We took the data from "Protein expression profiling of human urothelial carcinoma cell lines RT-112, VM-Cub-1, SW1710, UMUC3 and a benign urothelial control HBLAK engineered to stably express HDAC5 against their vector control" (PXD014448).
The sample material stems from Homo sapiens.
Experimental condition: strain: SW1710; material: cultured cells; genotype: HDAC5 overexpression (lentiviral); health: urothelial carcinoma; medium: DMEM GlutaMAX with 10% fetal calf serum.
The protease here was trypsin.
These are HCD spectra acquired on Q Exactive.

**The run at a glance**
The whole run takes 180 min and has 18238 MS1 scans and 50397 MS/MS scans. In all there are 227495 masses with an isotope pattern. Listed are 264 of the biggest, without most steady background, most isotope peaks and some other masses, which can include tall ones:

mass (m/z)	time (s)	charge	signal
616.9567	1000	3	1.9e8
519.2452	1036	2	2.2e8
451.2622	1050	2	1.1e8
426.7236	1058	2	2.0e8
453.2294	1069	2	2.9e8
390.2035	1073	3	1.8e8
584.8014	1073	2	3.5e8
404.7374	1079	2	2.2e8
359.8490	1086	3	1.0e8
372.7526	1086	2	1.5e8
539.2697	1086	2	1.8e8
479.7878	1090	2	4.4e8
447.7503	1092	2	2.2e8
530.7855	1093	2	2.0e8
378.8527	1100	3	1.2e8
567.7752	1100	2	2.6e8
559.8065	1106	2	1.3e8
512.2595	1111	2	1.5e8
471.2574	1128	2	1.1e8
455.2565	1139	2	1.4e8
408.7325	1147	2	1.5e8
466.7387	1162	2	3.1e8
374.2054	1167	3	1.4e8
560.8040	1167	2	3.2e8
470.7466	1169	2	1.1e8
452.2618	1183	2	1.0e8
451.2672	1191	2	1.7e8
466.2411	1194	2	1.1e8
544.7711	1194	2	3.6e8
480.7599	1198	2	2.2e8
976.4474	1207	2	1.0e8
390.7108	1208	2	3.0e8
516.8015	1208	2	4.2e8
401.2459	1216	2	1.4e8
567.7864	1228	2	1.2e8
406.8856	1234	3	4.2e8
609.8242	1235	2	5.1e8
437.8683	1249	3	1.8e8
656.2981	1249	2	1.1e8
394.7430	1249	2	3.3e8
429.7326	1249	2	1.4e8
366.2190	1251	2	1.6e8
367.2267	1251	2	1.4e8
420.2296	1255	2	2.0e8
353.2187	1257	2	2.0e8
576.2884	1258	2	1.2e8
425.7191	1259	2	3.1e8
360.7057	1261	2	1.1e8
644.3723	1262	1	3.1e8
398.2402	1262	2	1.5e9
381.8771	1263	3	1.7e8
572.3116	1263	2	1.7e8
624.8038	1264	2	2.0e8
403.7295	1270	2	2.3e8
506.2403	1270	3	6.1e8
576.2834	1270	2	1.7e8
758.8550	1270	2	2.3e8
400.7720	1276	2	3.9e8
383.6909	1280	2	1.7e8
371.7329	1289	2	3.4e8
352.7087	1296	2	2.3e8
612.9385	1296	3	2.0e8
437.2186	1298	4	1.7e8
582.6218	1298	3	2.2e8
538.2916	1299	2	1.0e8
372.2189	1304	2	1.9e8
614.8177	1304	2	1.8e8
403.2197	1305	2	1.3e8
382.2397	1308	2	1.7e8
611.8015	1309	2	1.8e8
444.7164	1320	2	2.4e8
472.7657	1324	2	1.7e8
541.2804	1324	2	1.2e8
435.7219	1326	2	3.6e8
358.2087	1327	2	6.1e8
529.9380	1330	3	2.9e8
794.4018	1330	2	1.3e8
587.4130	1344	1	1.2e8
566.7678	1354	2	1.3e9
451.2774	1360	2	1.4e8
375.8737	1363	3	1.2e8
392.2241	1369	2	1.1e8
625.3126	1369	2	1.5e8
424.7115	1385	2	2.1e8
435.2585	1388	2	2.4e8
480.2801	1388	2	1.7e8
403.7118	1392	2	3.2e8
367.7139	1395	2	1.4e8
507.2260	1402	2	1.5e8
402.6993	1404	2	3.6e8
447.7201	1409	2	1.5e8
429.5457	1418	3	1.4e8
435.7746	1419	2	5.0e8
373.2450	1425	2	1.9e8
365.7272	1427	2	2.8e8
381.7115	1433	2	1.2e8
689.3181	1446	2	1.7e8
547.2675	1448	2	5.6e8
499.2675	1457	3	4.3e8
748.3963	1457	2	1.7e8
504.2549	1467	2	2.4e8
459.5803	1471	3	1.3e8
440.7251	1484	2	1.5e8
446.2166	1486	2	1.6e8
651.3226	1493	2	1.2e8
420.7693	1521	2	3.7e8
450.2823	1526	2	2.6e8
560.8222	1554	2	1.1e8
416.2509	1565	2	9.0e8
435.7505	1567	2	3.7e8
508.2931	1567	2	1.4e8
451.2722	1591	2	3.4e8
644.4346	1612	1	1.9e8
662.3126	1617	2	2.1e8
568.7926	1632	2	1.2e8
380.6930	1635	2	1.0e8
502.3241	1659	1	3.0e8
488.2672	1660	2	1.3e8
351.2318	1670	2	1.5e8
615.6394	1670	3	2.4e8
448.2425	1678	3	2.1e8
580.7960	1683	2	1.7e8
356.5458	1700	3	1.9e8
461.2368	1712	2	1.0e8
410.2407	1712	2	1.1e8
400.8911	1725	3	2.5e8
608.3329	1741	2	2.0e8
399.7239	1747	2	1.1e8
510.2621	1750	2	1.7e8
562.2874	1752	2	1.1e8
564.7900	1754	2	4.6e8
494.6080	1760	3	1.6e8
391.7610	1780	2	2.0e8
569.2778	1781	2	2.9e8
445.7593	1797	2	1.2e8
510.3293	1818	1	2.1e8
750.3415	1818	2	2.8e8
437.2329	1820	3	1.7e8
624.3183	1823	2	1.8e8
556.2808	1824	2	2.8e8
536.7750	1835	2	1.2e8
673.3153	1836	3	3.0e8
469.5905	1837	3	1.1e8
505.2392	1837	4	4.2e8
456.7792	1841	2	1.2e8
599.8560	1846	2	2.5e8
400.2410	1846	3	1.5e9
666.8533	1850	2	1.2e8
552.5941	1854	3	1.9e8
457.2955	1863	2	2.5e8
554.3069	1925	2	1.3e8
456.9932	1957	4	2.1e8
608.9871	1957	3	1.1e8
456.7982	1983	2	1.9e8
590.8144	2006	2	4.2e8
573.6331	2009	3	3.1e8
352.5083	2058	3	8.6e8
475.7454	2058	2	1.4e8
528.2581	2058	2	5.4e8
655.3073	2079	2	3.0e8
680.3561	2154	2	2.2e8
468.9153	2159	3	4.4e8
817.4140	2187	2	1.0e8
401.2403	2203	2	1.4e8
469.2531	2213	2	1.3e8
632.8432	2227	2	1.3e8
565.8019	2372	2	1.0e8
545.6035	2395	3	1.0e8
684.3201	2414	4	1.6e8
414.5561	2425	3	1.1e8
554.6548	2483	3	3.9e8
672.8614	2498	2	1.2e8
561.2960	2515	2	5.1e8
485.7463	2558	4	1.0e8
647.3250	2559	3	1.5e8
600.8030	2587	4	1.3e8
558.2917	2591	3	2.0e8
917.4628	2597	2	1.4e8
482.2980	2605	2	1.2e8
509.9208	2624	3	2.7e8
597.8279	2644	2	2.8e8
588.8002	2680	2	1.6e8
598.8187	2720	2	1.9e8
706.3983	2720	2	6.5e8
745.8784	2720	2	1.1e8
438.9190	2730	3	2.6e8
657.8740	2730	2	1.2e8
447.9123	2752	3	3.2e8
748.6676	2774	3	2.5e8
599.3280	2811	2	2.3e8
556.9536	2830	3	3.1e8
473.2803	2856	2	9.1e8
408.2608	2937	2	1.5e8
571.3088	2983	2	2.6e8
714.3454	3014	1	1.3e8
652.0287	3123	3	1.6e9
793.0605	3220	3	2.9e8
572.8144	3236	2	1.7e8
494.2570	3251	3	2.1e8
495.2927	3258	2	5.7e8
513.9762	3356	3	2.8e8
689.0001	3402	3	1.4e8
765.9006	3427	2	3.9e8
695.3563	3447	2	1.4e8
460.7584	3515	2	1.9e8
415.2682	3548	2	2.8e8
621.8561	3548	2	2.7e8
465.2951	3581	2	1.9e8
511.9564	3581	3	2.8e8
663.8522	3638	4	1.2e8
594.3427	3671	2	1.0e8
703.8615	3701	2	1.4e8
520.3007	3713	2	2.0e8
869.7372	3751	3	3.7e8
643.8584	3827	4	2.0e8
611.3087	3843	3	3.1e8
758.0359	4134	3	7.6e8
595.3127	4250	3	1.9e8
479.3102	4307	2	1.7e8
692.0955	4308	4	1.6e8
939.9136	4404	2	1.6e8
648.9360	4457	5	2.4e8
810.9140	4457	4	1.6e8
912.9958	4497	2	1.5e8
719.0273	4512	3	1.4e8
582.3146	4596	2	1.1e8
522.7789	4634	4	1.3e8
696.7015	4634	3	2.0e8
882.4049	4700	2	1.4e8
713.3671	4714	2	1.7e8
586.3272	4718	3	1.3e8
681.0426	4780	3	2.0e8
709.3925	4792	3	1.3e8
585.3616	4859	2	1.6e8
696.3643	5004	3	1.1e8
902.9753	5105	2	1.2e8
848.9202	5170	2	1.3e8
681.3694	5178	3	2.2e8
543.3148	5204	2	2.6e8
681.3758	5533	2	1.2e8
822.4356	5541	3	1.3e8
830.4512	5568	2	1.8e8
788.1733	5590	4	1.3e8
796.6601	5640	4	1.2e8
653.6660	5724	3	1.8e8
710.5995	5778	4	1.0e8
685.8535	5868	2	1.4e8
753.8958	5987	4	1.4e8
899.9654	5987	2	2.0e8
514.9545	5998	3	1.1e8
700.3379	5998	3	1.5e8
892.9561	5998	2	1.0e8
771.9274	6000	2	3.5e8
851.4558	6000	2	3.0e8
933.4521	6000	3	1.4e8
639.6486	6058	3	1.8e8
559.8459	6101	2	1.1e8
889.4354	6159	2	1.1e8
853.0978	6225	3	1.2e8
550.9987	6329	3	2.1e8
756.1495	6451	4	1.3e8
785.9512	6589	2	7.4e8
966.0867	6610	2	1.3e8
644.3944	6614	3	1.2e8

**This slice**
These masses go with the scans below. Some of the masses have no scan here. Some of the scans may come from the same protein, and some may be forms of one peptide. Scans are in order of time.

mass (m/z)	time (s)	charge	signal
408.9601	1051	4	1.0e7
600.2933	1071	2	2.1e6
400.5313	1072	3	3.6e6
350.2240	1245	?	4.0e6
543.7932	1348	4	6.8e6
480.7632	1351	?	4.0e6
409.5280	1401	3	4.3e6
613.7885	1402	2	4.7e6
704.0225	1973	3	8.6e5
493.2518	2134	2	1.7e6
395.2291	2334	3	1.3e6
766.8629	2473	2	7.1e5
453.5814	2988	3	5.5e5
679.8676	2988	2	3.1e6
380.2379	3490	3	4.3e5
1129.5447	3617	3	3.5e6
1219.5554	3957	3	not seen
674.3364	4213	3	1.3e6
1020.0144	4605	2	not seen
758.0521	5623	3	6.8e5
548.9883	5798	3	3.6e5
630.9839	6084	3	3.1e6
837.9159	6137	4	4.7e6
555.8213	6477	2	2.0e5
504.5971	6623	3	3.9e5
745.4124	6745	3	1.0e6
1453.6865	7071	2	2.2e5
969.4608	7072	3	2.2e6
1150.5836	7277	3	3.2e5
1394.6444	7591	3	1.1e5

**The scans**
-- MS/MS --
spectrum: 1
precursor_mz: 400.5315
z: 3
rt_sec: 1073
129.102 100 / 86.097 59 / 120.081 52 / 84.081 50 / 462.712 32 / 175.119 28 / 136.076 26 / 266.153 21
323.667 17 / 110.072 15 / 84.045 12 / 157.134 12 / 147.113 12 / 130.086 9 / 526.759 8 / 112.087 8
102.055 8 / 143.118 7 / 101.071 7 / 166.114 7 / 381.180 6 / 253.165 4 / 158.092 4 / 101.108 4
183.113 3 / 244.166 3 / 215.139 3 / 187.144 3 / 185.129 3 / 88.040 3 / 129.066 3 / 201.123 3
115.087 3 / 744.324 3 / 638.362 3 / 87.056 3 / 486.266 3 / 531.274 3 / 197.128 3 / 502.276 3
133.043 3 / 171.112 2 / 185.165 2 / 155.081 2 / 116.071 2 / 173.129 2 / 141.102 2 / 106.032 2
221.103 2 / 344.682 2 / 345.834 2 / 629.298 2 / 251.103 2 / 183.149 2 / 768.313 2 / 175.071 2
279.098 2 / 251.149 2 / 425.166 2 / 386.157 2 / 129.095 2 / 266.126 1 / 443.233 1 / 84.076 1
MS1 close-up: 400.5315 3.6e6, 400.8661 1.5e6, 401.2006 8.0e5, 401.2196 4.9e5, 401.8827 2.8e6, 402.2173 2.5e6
Match: FKYDDAERR, high, 99%
From: Elongation factor 1-delta (EEF1D, P29692)
Marked peaks: 84.045 = imm. E-H2O, 84.081 = imm. K-NH3, 88.040 = imm. D, 101.108 = imm. K, 102.055 = imm. E, 112.087 = imm. R-NH3, 120.081 = imm. F, 136.076 = imm. Y, 158.092 = y(1)-NH3, 166.114 = y(2)^2, 175.119 = y(1), 266.153 = y(4)^2, 323.667 = y(5)^2, 381.180 = y(6)^2, 443.233 = y(3)-NH3, 462.712 = y(7)^2, 526.759 = y(8)^2, 629.298 = y(5)-NH3, 744.324 = y(6)-NH3

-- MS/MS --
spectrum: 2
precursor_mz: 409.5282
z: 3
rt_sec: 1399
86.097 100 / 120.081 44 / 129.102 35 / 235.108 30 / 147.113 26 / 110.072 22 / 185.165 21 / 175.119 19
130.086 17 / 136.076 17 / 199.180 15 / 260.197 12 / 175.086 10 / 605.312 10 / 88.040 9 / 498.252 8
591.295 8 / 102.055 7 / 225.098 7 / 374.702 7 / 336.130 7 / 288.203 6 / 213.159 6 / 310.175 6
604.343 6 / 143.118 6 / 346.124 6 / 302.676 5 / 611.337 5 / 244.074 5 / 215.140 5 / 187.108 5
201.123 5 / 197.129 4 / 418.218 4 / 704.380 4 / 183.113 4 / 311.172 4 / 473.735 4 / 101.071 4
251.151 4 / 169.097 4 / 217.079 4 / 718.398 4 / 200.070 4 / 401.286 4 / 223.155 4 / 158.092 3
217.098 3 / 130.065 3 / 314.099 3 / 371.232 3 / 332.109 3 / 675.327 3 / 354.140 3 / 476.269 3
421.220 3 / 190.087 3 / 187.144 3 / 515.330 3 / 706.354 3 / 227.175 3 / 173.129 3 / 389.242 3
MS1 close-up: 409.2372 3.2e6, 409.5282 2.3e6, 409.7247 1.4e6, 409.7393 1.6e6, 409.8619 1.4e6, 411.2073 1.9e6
Match: DFESHITSYK, high, 99%
From: Eukaryotic translation initiation factor 3 subunit C (EIF3C, Q99613) (or a close relative)
Marked peaks: 86.097 = imm. L/I, 88.040 = a(1), 102.055 = imm. E, 110.072 = imm. H, 120.081 = imm. F, 129.102 = y(1)-H2O, 130.086 = y(1)-NH3, 136.076 = imm. Y, 147.113 = y(1), 187.144 = IT-CO internal, 197.129 = IT-H2O internal, 215.140 = IT internal, 223.155 = HI-CO internal, 225.098 = SH internal, 235.108 = a(2), 251.151 = HI internal, 310.175 = y(2), 336.130 = ESH-H2O internal, 354.140 = ESH internal, 374.702 = y(6)^2, 418.218 = y(7)^2, 473.735 = y(8)-H2O^2, 498.252 = y(4), 611.337 = y(5)

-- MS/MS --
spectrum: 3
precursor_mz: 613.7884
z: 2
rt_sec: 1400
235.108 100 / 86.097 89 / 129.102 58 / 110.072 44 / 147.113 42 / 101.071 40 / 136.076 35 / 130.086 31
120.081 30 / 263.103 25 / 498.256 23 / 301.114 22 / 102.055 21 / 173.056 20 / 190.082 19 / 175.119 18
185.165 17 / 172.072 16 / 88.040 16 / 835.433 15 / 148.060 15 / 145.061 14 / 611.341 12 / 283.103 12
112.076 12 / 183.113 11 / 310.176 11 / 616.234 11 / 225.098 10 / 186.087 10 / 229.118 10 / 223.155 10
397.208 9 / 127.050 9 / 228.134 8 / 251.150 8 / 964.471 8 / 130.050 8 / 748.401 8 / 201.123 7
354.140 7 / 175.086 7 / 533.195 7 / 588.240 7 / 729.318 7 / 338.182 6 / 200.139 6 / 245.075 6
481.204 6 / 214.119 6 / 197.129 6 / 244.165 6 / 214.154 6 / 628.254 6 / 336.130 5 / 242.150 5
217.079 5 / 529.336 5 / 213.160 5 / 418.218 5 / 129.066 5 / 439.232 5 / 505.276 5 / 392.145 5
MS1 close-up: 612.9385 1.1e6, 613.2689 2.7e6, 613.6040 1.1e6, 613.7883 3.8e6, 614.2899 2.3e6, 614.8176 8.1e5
Same neutral mass as scan 2, at another charge and at about the same time. The peaks in common include that scan's y(1), y(2), y(4), y(5) and y(7)^2.
Match: DFESHITSYK, high, 99%
From: Eukaryotic translation initiation factor 3 subunit C (EIF3C, Q99613) (or a close relative)
Marked peaks: 86.097 = imm. L/I, 88.040 = a(1), 102.055 = imm. E, 110.072 = imm. H, 120.081 = imm. F, 129.102 = y(1)-H2O, 130.086 = y(1)-NH3, 136.076 = imm. Y, 147.113 = y(1), 223.155 = HI-CO internal, 225.098 = SH internal, 235.108 = a(2), 251.150 = HI internal, 263.103 = b(2), 310.176 = y(2), 336.130 = ESH-H2O internal, 338.182 = SHI internal, 354.140 = ESH internal, 392.145 = b(3), 397.208 = y(3), 418.218 = y(7)^2, 439.232 = SHIT internal, 498.256 = y(4), 588.240 = a(5), 611.341 = y(5), 616.234 = b(5), 729.318 = b(6), 748.401 = y(6), 835.433 = y(7), 964.471 = y(8)

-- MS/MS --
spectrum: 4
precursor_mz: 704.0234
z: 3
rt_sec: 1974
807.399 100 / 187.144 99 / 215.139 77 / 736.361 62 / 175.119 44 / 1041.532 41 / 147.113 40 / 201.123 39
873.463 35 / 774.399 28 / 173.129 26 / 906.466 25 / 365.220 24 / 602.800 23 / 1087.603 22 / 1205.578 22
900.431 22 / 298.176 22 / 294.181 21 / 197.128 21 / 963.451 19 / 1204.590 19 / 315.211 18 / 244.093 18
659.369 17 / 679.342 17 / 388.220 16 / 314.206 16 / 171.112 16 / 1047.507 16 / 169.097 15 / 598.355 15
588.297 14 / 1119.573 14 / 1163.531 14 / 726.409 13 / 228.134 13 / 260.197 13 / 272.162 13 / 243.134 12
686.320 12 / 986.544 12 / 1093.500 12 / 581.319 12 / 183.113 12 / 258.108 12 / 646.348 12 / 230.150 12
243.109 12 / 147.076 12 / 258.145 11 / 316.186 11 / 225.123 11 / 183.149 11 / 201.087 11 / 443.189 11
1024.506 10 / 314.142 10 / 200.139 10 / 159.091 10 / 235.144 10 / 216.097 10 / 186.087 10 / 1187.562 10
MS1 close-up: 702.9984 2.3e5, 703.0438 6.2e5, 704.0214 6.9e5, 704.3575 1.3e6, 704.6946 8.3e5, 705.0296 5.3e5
Match: KLDQIQSGGNYVAGGQEAFK, high, 99%
From: Doublecortin domain-containing protein 2 (DCDC2, Q9UHG0)
Marked peaks: 147.113 = y(1), 183.113 = y(3)^2, 186.087 = AGG internal, 228.134 = VAG internal, 243.109 = GGQ internal, 294.181 = y(2), 365.220 = y(3), 598.355 = b(5), 602.800 = b(11)^2, 679.342 = y(6), 726.409 = b(6), 736.361 = y(7), 807.399 = y(8), 900.431 = b(18)-NH3^2, 906.466 = y(9), 1024.506 = b(10)-NH3, 1041.532 = b(10), 1187.562 = b(11)-NH3, 1204.590 = b(11)

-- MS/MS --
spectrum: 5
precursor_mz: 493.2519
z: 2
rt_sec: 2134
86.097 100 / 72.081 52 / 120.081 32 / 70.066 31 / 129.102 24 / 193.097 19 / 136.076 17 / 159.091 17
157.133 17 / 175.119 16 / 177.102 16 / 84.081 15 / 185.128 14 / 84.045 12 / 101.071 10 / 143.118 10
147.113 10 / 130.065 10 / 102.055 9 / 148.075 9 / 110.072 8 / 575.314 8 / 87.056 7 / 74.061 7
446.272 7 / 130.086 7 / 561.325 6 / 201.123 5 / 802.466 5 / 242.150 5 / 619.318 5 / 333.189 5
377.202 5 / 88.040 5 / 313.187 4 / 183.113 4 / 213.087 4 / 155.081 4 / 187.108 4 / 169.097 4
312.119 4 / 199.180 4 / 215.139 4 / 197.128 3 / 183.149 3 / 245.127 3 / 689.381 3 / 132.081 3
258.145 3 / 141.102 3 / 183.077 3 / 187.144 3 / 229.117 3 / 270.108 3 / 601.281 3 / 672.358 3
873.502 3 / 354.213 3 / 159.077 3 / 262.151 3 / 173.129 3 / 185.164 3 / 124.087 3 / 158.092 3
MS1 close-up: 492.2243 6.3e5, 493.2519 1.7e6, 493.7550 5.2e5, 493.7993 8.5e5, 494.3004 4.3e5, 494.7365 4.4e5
Match: (pyro)-QAEVELASR, high, 99%
From: Plectin (PLEC, Q15149)
Marked peaks: 72.081 = imm. V, 84.045 = a(1), 86.097 = imm. L/I, 101.071 = imm. Q, 102.055 = imm. E, 155.081 = a(2), 158.092 = y(1)-NH3, 175.119 = y(1), 183.077 = b(2), 245.127 = y(2)-NH3, 262.151 = y(2), 312.119 = b(3), 333.189 = y(3), 446.272 = y(4), 575.314 = y(5)

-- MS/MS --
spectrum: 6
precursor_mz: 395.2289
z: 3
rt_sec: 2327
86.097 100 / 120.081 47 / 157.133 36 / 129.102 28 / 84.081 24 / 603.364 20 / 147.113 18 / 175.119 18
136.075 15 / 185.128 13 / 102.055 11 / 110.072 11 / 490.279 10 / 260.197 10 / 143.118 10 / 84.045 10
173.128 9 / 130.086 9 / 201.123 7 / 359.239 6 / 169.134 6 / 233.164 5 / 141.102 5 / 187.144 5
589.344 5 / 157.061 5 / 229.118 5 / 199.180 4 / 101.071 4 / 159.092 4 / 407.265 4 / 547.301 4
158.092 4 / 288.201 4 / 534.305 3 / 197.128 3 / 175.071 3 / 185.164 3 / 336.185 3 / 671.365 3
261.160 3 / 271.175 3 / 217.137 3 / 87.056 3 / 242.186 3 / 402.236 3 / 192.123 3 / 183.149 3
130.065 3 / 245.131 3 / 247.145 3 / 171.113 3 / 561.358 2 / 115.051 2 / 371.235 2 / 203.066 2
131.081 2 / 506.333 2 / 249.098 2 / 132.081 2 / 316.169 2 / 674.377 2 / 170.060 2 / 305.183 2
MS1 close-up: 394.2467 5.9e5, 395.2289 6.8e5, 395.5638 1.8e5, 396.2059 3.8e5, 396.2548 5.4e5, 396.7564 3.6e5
Match: KVSSFEVFLK, high, 99%
From: Doublecortin domain-containing protein 2 (DCDC2, Q9UHG0)
Marked peaks: 84.045 = imm. E-H2O, 84.081 = imm. K-NH3, 86.097 = imm. L/I, 102.055 = imm. E, 120.081 = imm. F, 129.102 = y(1)-H2O, 130.086 = y(1)-NH3, 147.113 = y(1), 242.186 = y(2)-H2O, 260.197 = y(2), 402.236 = b(4), 407.265 = y(3), 506.333 = y(4)

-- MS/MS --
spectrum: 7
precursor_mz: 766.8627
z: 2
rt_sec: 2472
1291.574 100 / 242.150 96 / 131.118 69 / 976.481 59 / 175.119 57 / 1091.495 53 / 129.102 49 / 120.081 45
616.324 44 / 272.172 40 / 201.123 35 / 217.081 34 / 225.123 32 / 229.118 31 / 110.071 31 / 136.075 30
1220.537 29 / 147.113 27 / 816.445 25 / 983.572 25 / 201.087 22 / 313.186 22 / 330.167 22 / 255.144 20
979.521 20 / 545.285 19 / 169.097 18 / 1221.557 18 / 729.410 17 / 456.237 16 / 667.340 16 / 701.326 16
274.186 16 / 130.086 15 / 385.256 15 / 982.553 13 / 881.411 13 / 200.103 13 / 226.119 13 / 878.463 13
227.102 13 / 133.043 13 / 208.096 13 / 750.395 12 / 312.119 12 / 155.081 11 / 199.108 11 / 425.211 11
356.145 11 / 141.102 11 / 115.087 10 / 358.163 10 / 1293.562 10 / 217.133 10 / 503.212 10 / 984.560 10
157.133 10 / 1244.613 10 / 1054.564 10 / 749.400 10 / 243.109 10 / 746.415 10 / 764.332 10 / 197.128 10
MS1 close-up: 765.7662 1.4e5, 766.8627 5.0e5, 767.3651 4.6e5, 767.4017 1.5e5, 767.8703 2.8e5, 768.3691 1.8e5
Match: LQAEDC(cam)SIAC(cam)LPR, high, 99%
From: Receptor-type tyrosine-protein phosphatase kappa (PTPRK, Q15262)
Marked peaks: 133.043 = imm. C(cam), 175.119 = y(1), 200.103 = QA internal, 201.087 = AE internal, 201.123 = SI internal, 225.123 = b(2)-NH3, 242.150 = b(2), 255.144 = y(2)-NH3, 272.172 = y(2), 313.186 = b(3), 385.256 = y(3), 545.285 = y(4), 616.324 = y(5), 729.410 = y(6), 816.445 = y(7), 1091.495 = y(9), 1220.537 = y(10), 1291.574 = y(11)

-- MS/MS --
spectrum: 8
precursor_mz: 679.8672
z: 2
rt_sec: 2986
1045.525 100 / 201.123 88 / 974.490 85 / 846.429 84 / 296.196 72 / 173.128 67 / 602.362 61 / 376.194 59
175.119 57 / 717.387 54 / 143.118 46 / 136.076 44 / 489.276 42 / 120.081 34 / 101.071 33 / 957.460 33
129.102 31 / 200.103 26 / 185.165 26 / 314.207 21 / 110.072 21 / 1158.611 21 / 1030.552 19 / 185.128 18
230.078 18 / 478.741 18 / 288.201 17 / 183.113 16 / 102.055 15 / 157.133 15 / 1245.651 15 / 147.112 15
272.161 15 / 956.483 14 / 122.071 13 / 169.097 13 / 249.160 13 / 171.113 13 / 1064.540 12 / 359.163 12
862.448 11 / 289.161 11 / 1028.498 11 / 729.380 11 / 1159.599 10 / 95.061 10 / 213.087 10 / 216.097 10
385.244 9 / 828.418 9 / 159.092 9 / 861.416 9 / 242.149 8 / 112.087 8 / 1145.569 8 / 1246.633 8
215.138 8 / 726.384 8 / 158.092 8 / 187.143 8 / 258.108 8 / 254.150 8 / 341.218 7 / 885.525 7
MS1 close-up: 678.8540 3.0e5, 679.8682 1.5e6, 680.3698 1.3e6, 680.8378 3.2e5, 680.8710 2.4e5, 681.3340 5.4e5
Match: LSLAQEDLISNR, high, 99%
From: Early endosome antigen 1 (EEA1, Q15075)
Marked peaks: 101.071 = imm. Q, 102.055 = imm. E, 112.087 = imm. R-NH3, 157.133 = LA-CO internal, 158.092 = y(1)-NH3, 173.128 = a(2), 175.119 = y(1), 183.113 = b(2)-H2O, 185.128 = LA internal, 200.103 = AQ internal, 201.123 = b(2), 254.150 = SLA-H2O internal, 258.108 = QE internal, 272.161 = SLA internal, 289.161 = y(2), 296.196 = b(3)-H2O, 314.207 = b(3), 359.163 = y(3)-NH3, 376.194 = y(3), 385.244 = b(4), 478.741 = y(8)-H2O^2, 489.276 = y(4), 602.362 = y(5), 717.387 = y(6), 828.418 = y(7)-H2O, 846.429 = y(7), 956.483 = y(8)-H2O, 957.460 = y(8)-NH3, 974.490 = y(8), 1028.498 = y(9)-NH3, 1045.525 = y(9), 1158.611 = y(10), 1245.651 = y(11)

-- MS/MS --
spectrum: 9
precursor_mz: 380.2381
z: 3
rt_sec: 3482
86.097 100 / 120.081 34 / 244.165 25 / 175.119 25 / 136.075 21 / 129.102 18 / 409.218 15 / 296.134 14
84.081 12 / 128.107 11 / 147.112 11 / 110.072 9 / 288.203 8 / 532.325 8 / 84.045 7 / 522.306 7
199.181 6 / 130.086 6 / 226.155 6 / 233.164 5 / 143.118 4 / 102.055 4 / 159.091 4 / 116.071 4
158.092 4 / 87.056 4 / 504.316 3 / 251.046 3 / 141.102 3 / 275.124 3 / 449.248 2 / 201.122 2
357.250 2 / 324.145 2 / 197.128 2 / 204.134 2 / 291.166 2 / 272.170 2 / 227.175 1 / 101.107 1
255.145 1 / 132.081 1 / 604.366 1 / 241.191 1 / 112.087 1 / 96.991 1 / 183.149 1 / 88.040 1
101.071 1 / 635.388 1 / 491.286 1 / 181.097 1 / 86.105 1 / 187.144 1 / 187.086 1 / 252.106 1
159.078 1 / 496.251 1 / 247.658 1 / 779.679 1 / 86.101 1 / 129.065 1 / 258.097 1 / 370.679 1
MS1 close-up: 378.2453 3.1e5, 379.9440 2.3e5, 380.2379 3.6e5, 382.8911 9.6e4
Match: (cam)-THILLFLPK, low, 50%; alternatively TH(cam)ILLFLPK, very low, 35%
From: Protein disulfide-isomerase (P4HB, P07237)
Marked peaks for the first candidate: 84.081 = imm. K-NH3, 86.097 = imm. L/I, 101.107 = imm. K, 110.072 = imm. H, 120.081 = imm. F, 129.102 = y(1)-H2O, 130.086 = y(1)-NH3, 147.112 = y(1), 159.078 = b(1), 199.181 = IL-CO internal, 226.155 = y(2)-H2O, 227.175 = IL internal, 244.165 = y(2), 296.134 = b(2), 357.250 = y(3), 409.218 = b(3), 504.316 = y(4), 522.306 = b(4), 635.388 = b(5)

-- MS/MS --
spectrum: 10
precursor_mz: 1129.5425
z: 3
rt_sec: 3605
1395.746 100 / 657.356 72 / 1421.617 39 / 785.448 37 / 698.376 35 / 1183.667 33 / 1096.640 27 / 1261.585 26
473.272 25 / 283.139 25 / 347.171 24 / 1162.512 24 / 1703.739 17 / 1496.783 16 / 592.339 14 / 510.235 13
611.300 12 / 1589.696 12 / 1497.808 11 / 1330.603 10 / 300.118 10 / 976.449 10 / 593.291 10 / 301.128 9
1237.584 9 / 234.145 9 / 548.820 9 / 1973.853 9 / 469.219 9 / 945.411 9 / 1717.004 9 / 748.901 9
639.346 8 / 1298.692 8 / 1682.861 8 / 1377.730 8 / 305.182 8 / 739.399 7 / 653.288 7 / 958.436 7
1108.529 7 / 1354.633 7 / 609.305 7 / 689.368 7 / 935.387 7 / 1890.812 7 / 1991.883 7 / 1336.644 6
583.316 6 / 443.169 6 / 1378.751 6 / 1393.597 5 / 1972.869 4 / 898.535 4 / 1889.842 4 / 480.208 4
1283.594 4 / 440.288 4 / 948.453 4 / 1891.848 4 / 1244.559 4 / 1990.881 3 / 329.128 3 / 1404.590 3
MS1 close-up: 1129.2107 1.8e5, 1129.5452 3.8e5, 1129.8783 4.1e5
Match: AFQYVETHGEVC(cam)PANWTPDSPTIKPSPAASK via the M+1 peak, fairly high, 85%
From: Thioredoxin-dependent peroxide reductase, mitochondrial (PRDX3, P30048)
Marked peaks: 234.145 = y(2), 283.139 = PAN internal, 300.118 = PDS internal, 301.128 = NW internal, 305.182 = y(3), 329.128 = C(cam)PA internal, 347.171 = b(3), 440.288 = PTIK internal, 443.169 = C(cam)PAN internal, 469.219 = PANW internal, 473.272 = y(5), 510.235 = b(4), 548.820 = y(11)^2, 592.339 = y(12)^2, 609.305 = b(5), 611.300 = PDSPTI internal, 639.346 = y(7)-H2O, 657.356 = y(7), 689.368 = y(14)-H2O^2, 698.376 = y(14)^2, 748.901 = y(15)^2, 785.448 = y(8), 898.535 = y(9), 945.411 = b(16)^2, 948.453 = a(8), 958.436 = b(8)-H2O, 976.449 = b(8), 1096.640 = y(11), 1162.512 = b(10), 1183.667 = y(12), 1244.559 = b(22)^2, 1261.585 = b(11), 1298.692 = y(13), 1377.730 = y(14)-H2O, 1395.746 = y(14), 1404.590 = b(12)-NH3, 1421.617 = b(12), 1496.783 = y(15), 1589.696 = b(14), 1682.861 = y(16), 1703.739 = b(15), 1889.842 = b(16), 1972.869 = b(17)-H2O, 1973.853 = b(17)-NH3, 1990.881 = b(17), 1991.883 = b(17)+i

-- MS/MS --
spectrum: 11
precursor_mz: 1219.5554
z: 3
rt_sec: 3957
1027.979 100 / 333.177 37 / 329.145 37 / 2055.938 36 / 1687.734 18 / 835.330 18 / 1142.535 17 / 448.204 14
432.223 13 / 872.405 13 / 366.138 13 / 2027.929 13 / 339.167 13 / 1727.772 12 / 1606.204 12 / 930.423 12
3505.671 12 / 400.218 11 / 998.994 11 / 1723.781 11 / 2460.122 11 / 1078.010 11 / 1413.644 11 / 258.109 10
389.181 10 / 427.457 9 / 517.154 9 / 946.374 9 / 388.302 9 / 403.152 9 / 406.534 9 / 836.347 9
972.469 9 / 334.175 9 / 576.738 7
Match: GAAEVQEDEDTQVEVPVDQRPAEIVDEEEDGEK via the M+2 peak, low, 55%
From: Doublecortin domain-containing protein 2 (DCDC2, Q9UHG0), if the peptide is right
Marked peaks: 329.145 = b(4), 333.177 = y(3), 448.204 = y(4), 835.330 = y(7), 872.405 = y(15)^2, 1027.979 = y(18)^2

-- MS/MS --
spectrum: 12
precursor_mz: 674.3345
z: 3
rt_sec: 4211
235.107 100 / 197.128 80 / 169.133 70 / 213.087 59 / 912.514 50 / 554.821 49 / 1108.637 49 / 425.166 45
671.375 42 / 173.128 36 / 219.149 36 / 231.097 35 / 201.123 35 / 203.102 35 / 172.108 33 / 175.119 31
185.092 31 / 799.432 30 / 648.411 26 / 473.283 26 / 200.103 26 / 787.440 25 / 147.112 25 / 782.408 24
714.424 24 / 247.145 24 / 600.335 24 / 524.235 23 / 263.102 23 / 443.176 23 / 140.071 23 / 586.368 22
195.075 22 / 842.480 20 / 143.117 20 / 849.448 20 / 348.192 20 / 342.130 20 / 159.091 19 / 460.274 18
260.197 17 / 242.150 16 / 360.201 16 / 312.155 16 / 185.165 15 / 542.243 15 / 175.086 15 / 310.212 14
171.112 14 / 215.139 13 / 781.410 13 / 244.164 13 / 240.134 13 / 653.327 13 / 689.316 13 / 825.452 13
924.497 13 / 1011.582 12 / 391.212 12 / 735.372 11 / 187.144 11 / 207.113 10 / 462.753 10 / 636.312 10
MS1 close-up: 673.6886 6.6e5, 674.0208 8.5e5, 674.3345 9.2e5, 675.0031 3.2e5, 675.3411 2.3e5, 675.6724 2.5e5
Match: AADDSKEVESFQQLLNAR, fairly high, 90%
From: Vacuolar protein sorting-associated protein 52 homolog (VPS52, Q8N1B4)
Marked peaks: 175.119 = y(1), 360.201 = y(3), 473.283 = y(4), 586.368 = y(5), 714.424 = y(6), 781.410 = y(13)^2, 825.452 = y(7)-NH3, 842.480 = y(7)

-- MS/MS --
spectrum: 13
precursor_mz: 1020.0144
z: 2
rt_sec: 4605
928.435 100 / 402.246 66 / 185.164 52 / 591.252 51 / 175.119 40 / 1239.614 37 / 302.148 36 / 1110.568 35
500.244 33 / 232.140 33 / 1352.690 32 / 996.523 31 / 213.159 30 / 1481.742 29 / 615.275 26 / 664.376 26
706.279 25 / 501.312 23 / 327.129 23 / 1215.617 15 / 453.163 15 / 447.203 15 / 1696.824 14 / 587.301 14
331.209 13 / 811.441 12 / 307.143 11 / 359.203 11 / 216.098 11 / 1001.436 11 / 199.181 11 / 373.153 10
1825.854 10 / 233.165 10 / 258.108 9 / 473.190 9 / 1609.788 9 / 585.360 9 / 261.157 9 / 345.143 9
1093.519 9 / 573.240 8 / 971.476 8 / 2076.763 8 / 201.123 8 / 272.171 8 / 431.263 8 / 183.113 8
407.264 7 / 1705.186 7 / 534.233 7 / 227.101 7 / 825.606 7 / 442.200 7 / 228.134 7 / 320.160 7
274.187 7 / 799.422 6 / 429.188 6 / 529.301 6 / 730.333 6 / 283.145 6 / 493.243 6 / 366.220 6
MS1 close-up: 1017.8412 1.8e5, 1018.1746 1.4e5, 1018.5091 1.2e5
Match: LVESGAELENGQFYVAVGR via the M+1 peak, high, 99%
From: Doublecortin domain-containing protein 2 (DCDC2, Q9UHG0)
Marked peaks: 175.119 = y(1), 185.164 = a(2), 213.159 = b(2), 216.098 = SGA internal, 228.134 = AVG internal, 232.140 = y(2), 258.108 = GAE internal, 331.209 = y(3), 345.143 = ESGA internal, 402.246 = y(4), 501.312 = y(5), 664.376 = y(6), 799.422 = b(8), 811.441 = y(7), 996.523 = y(9), 1110.568 = y(10), 1239.614 = y(11), 1352.690 = y(12), 1481.742 = y(13), 1609.788 = y(15), 1696.824 = y(16), 1825.854 = y(17)

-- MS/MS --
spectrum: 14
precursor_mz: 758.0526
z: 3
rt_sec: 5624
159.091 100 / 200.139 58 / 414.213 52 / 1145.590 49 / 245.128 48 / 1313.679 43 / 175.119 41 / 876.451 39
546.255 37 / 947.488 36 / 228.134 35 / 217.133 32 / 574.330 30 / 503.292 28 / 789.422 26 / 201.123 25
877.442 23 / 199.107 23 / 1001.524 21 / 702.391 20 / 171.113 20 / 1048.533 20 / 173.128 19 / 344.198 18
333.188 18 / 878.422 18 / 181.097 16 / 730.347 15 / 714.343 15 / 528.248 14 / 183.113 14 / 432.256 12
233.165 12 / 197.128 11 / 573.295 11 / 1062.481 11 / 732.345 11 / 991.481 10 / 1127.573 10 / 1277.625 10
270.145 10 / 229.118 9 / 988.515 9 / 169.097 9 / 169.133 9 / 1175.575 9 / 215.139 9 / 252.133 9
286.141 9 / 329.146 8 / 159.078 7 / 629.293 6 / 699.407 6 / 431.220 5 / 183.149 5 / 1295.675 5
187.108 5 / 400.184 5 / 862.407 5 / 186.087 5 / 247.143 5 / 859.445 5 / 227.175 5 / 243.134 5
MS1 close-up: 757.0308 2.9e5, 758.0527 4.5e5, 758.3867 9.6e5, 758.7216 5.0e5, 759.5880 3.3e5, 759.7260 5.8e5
Match: NLWPFVSDPAPTASSQAAVSAR, high, 99%
From: Syntaxin-binding protein 2 (STXBP2, Q15833)
Marked peaks: 159.078 = AS internal, 159.091 = imm. W, 169.097 = PA internal, 171.113 = AV internal, 175.119 = y(1), 181.097 = PT-H2O internal, 187.108 = VS internal, 199.107 = PT internal, 200.139 = a(2), 217.133 = PF-CO internal, 228.134 = b(2), 245.128 = PF internal, 247.143 = FV internal, 252.133 = APT-H2O internal, 270.145 = APT internal, 333.188 = y(3), 344.198 = PFV internal, 414.213 = b(3), 432.256 = y(4), 503.292 = y(5), 546.255 = PFVSD internal, 573.295 = y(12)^2, 574.330 = y(6), 702.391 = y(7), 789.422 = y(8), 876.451 = y(9), 947.488 = y(10), 1048.533 = y(11), 1145.590 = y(12), 1295.675 = y(14)-H2O, 1313.679 = y(14)

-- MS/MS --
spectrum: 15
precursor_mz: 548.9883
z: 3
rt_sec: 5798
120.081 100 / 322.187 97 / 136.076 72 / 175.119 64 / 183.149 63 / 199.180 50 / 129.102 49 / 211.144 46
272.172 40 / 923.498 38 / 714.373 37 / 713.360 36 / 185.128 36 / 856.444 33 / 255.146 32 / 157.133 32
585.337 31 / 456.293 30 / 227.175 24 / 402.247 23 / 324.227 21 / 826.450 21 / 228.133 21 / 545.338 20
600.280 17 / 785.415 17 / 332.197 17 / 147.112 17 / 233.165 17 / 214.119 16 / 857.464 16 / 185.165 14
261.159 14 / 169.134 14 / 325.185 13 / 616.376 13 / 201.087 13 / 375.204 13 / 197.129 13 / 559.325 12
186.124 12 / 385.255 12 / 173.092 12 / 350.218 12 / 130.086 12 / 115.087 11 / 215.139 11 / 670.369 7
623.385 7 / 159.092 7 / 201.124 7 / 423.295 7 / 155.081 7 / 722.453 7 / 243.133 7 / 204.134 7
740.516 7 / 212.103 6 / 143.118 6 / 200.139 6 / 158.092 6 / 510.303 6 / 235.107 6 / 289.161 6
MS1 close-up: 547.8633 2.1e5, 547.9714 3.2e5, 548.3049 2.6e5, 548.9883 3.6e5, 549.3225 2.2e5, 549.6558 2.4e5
Match: GKNPLLVPLLYDFR, high, 99%
From: Histone-lysine N-methyltransferase SETDB1 (SETDB1, Q15047)
Marked peaks: 120.081 = imm. F, 136.076 = imm. Y, 158.092 = y(1)-NH3, 175.119 = y(1), 186.124 = b(2), 272.172 = a(3), 322.187 = y(2), 324.227 = PLL internal, 325.185 = NPL internal, 423.295 = PLLV internal, 510.303 = b(5), 559.325 = y(9)-H2O^2, 600.280 = y(4), 623.385 = b(6), 713.360 = y(5), 722.453 = b(7), 826.450 = y(6), 923.498 = y(7)
Looks chimeric with: LAFLNVQAAEEALPR, charge 3, m/z 547.97; its peaks: 185.128 = b(2), 332.197 = b(3), 385.255 = y(3), 456.293 = y(4), 585.337 = y(5), 714.373 = y(6), 785.415 = y(7)

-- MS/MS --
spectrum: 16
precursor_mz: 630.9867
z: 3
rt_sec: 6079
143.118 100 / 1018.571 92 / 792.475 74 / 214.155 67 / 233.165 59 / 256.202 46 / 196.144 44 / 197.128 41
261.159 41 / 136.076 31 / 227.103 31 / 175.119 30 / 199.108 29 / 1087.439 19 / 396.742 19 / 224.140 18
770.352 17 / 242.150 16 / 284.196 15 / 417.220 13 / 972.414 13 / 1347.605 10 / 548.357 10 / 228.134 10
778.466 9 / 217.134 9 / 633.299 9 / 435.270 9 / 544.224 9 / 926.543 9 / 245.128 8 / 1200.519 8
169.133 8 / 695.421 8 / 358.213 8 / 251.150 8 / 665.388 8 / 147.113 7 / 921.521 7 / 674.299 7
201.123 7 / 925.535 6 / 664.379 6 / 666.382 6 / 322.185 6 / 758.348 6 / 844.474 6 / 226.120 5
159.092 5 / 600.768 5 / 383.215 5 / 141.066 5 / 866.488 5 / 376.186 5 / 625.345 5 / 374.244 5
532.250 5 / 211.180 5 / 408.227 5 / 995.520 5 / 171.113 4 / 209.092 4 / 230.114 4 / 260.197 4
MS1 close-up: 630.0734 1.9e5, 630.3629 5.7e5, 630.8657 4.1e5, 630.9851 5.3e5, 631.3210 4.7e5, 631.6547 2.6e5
Match: (cam)-ILFIFIDSDHTDNQR, medium, 80%
From: Protein disulfide-isomerase (P4HB, P07237), if the peptide is right
Marked peaks: 143.118 = a(1), 171.113 = b(1), 175.119 = y(1), 256.202 = a(2), 284.196 = b(2), 374.244 = LFI internal, 376.186 = FID internal, 408.227 = FIF internal, 417.220 = y(3), 532.250 = y(4), 544.224 = y(9)^2, 600.768 = y(10)^2, 633.299 = y(5), 674.299 = y(11)^2, 770.352 = y(6), 972.414 = y(8), 1087.439 = y(9), 1200.519 = y(10), 1347.605 = y(11)

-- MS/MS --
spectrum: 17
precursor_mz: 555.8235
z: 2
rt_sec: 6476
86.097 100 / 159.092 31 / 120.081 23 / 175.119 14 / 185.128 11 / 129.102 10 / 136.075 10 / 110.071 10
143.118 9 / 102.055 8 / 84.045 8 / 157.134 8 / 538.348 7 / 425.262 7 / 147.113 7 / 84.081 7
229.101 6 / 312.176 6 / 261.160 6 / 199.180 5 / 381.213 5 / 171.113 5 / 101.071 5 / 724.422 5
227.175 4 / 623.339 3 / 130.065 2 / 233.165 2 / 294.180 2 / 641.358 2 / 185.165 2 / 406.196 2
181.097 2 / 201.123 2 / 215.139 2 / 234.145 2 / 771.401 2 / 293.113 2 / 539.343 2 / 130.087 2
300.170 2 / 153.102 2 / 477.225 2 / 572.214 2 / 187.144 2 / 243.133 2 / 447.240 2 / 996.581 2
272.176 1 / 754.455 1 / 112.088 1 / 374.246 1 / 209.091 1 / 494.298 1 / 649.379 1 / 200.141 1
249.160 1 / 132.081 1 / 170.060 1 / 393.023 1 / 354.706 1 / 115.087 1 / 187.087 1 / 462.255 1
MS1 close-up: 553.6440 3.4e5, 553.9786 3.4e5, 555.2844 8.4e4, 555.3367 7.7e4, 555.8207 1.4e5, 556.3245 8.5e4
Match: VAWLFLFSK, high, 99%
From: Very long chain fatty acid elongase 1 (ELOVL1, Q9BW60)
Marked peaks: 84.081 = imm. K-NH3, 86.097 = imm. L/I, 120.081 = imm. F, 129.102 = y(1)-H2O, 130.087 = y(1)-NH3, 143.118 = a(2), 147.113 = y(1), 153.102 = b(2)-H2O, 159.092 = imm. W, 171.113 = b(2), 233.165 = LF-CO internal, 234.145 = y(2), 261.160 = LF internal, 272.176 = WL-CO internal, 300.170 = WL internal, 374.246 = LFL internal, 381.213 = y(3), 447.240 = WLF internal, 462.255 = y(7)-NH3^2, 494.298 = y(4), 754.455 = y(6)

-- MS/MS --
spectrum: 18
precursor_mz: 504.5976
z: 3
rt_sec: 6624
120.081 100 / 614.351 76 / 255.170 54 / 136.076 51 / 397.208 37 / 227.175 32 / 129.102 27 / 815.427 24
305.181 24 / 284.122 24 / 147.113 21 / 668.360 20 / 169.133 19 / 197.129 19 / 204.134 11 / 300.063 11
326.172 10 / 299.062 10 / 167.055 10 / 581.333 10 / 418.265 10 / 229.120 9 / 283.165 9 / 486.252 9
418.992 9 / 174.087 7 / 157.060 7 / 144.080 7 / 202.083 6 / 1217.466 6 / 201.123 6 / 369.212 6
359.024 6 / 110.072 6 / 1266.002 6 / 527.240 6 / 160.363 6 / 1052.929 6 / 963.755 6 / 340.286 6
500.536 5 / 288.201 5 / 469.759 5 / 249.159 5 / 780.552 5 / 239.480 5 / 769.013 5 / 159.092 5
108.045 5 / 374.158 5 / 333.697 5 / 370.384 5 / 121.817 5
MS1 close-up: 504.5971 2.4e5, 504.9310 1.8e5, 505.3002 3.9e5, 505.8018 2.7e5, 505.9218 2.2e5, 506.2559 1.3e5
Match: NSPVEAVFSYLTGK, high, 99%
From: Nuclear pore complex protein Nup98-Nup96 (NUP98, P52948)
Marked peaks: 120.081 = imm. F, 129.102 = y(1)-H2O, 136.076 = imm. Y, 147.113 = y(1), 174.087 = a(2), 201.123 = y(4)-NH3^2, 202.083 = b(2), 204.134 = y(2), 305.181 = y(3), 326.172 = y(6)-NH3^2, 397.208 = PVEA internal, 418.265 = y(4), 527.240 = b(5), 581.333 = y(5), 668.360 = y(6), 815.427 = y(7)

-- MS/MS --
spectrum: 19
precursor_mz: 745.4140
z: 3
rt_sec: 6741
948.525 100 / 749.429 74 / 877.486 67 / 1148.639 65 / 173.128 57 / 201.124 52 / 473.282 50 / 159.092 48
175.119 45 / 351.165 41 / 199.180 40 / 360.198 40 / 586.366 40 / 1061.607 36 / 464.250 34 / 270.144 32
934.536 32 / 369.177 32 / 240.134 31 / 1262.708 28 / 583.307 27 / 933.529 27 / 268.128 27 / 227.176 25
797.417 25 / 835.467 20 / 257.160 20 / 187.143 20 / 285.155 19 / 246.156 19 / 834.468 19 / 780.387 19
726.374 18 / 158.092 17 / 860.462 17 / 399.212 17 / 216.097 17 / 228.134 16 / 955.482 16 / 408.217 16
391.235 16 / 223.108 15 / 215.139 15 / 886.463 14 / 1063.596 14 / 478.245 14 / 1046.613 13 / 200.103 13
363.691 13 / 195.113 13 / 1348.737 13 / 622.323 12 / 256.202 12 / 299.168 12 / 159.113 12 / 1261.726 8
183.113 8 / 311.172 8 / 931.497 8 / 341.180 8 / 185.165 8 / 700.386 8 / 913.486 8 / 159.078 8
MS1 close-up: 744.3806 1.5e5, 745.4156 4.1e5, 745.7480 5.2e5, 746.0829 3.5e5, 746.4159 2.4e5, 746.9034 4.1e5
Match: (cam)-QVTITGSAASISLAQYLINAR, very low, 30%
From: Poly(rC)-binding protein 1 (PCBP1, Q15365), if the peptide is right
Marked peaks: 158.092 = a(1), 159.078 = TG internal, 173.128 = VT-CO internal, 175.119 = y(1), 183.113 = VT-H2O internal, 187.143 = TI-CO internal, 199.180 = LI-CO internal, 200.103 = AQ internal, 201.124 = VT internal, 215.139 = TI internal, 216.097 = GSA internal, 227.176 = LI internal, 228.134 = IN internal, 246.156 = y(2), 257.160 = a(2), 268.128 = b(2)-NH3, 285.155 = b(2), 299.168 = INA internal, 360.198 = y(3), 369.177 = b(3)-NH3, 473.282 = y(4), 583.307 = b(5)-NH3, 586.366 = y(5), 726.374 = b(7)-H2O, 749.429 = y(6), 797.417 = b(8)-H2O, 860.462 = y(7)-NH3, 877.486 = y(7), 886.463 = b(9), 931.497 = y(8)-NH3, 948.525 = y(8), 955.482 = b(10)-H2O, 1061.607 = y(9), 1148.639 = y(10), 1261.726 = y(11)

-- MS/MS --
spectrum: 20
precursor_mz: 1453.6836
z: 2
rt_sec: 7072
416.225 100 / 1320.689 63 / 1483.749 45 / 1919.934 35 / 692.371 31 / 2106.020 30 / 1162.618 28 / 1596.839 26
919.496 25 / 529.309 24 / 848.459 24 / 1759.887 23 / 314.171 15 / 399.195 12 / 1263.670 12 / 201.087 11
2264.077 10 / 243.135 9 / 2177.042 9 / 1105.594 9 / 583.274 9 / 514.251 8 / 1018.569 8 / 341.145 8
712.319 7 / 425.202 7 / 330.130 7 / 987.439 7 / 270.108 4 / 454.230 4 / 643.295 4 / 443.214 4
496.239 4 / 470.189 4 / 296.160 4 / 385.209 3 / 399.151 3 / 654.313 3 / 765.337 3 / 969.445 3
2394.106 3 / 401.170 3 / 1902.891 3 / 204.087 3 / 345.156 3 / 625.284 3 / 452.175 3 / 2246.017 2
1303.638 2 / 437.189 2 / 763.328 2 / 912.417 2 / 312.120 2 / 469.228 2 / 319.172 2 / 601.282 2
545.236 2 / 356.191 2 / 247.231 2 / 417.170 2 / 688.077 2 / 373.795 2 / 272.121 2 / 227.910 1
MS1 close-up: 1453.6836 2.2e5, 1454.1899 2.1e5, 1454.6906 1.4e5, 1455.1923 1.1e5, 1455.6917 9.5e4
Match: EALEAESAWC(cam)YLYGTGSVAGVYLPGSR, high, 99%
From: Plectin (PLEC, Q15149)
Marked peaks: 201.087 = b(2), 243.135 = LE internal, 296.160 = b(3)-H2O, 312.120 = EAE-H2O internal, 314.171 = b(3), 319.172 = y(3), 330.130 = EAE internal, 345.156 = SAW internal, 385.209 = ALEA internal, 399.195 = y(4)-NH3, 416.225 = y(4), 425.202 = b(4)-H2O, 443.214 = b(4), 496.239 = b(5)-H2O, 514.251 = b(5), 529.309 = y(5), 625.284 = b(6)-H2O, 643.295 = b(6), 692.371 = y(6), 712.319 = b(7)-H2O, 848.459 = y(8), 919.496 = y(9), 987.439 = b(9), 1018.569 = y(10), 1105.594 = y(11), 1162.618 = y(12), 1263.670 = y(13), 1320.689 = y(14), 1483.749 = y(15), 1596.839 = y(16), 1759.887 = y(17), 1902.891 = y(18)-NH3, 1919.934 = y(18), 2106.020 = y(19), 2177.042 = y(20), 2264.077 = y(21)

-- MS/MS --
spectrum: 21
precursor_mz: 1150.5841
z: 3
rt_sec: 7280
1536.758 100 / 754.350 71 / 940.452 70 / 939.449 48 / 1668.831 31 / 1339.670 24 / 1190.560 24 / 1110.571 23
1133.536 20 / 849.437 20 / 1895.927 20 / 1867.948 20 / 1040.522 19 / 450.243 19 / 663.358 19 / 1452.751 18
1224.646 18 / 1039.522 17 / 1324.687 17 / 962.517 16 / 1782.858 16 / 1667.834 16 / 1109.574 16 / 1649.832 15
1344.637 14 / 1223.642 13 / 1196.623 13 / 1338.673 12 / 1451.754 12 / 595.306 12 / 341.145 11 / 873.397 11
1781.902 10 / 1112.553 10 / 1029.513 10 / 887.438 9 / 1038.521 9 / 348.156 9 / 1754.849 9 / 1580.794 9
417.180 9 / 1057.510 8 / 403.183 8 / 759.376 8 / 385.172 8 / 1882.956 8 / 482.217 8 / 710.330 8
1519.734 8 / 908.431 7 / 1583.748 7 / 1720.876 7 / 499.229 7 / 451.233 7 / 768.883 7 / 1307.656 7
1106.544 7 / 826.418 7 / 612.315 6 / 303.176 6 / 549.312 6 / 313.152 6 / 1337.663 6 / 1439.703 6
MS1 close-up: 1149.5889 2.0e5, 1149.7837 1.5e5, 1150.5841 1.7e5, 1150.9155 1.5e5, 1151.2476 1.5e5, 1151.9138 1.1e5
Match: LDRNLWPFVSDPAPTASSQAAVSARFGHWHK via the M+1 peak, very low, 15%; alternatively LDRN(deam)LWPFVSDPAPTASSQAAVSARFGHWHK, very low, 15%
From: Syntaxin-binding protein 2 (STXBP2, Q15833), if the peptide is right
Marked peaks for the first candidate: 826.418 = y(15)-NH3^2, 1038.521 = y(8), 1039.522 = y(8)+i, 1040.522 = y(8)+2i, 1112.553 = y(30)^3, 1224.646 = y(10), 1668.831 = y(15), 1867.948 = b(17)

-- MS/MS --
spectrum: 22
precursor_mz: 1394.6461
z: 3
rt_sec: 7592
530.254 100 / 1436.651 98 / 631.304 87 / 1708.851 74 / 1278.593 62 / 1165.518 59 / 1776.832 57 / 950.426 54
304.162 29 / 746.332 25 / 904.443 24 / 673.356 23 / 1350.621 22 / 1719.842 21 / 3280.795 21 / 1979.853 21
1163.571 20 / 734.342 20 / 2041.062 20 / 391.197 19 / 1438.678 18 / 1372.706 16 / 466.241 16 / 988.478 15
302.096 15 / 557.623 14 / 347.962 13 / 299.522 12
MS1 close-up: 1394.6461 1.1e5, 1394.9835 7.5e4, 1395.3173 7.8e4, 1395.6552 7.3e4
Match: VYQAIEEADFFAIDGEFSGISDGPSVSALTNGFDTPEER via the M+1 peak, fairly high, 90%
From: Poly(A)-specific ribonuclease PARN (PARN, O95453)
Marked peaks: 302.096 = DGE internal, 304.162 = y(2), 391.197 = b(3), 530.254 = y(4), 631.304 = y(5), 746.332 = y(6), 904.443 = b(8), 950.426 = y(8), 1165.518 = y(10), 1278.593 = y(11), 1436.651 = y(13), 1719.842 = y(16), 1776.832 = y(17)

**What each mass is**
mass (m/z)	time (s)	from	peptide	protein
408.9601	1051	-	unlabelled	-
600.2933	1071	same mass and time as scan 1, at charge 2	FKYDDAERR	EEF1D
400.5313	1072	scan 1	FKYDDAERR	EEF1D
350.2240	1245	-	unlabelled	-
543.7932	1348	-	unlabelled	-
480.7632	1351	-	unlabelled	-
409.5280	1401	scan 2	DFESHITSYK	EIF3C (or a close relative)
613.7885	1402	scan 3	DFESHITSYK	EIF3C (or a close relative)
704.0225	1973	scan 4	KLDQIQSGGNYVAGGQEAFK	DCDC2
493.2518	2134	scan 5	(pyro)-QAEVELASR	PLEC
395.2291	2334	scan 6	KVSSFEVFLK	DCDC2
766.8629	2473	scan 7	LQAEDC(cam)SIAC(cam)LPR	PTPRK
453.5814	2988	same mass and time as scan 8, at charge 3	LSLAQEDLISNR	EEA1
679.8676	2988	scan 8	LSLAQEDLISNR	EEA1
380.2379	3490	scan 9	(cam)-THILLFLPK (site uncertain)	P4HB
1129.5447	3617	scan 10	AFQYVETHGEVC(cam)PANWTPDSPTIKPSPAASK via the M+1 peak	PRDX3
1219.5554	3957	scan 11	GAAEVQEDEDTQVEVPVDQRPAEIVDEEEDGEK via the M+2 peak (uncertain)	DCDC2, if the peptide is right
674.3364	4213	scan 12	AADDSKEVESFQQLLNAR	VPS52
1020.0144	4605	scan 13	LVESGAELENGQFYVAVGR via the M+1 peak	DCDC2
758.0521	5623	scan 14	NLWPFVSDPAPTASSQAAVSAR	STXBP2
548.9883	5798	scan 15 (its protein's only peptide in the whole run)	GKNPLLVPLLYDFR	SETDB1 (rests on one peptide)
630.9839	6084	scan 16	(cam)-ILFIFIDSDHTDNQR (uncertain)	P4HB, if the peptide is right
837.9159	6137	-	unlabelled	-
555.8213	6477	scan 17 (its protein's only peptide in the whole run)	VAWLFLFSK	ELOVL1 (rests on one peptide)
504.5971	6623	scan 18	NSPVEAVFSYLTGK	NUP98
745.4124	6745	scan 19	(cam)-QVTITGSAASISLAQYLINAR (only a guess)	PCBP1, if the peptide is right
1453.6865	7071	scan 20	EALEAESAWC(cam)YLYGTGSVAGVYLPGSR	PLEC
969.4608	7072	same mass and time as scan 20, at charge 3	EALEAESAWC(cam)YLYGTGSVAGVYLPGSR	PLEC
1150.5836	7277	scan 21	LDRNLWPFVSDPAPTASSQAAVSARFGHWHK via the M+1 peak (only a guess)	STXBP2, if the peptide is right
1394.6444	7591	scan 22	VYQAIEEADFFAIDGEFSGISDGPSVSALTNGFDTPEER via the M+1 peak	PARN

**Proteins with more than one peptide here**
- Scans 4, 6 and 13: 3 peptides of Doublecortin domain-containing protein 2 (DCDC2, Q9UHG0). These scans cover residues 40-49, 76-95 and 194-212 of its 476 residues. Scan 11 may belong here too.
- Scans 5 and 20: 2 peptides of Plectin (PLEC, Q15149). These scans cover residues 1649-1657 and 3812-3838 of its 4684 residues.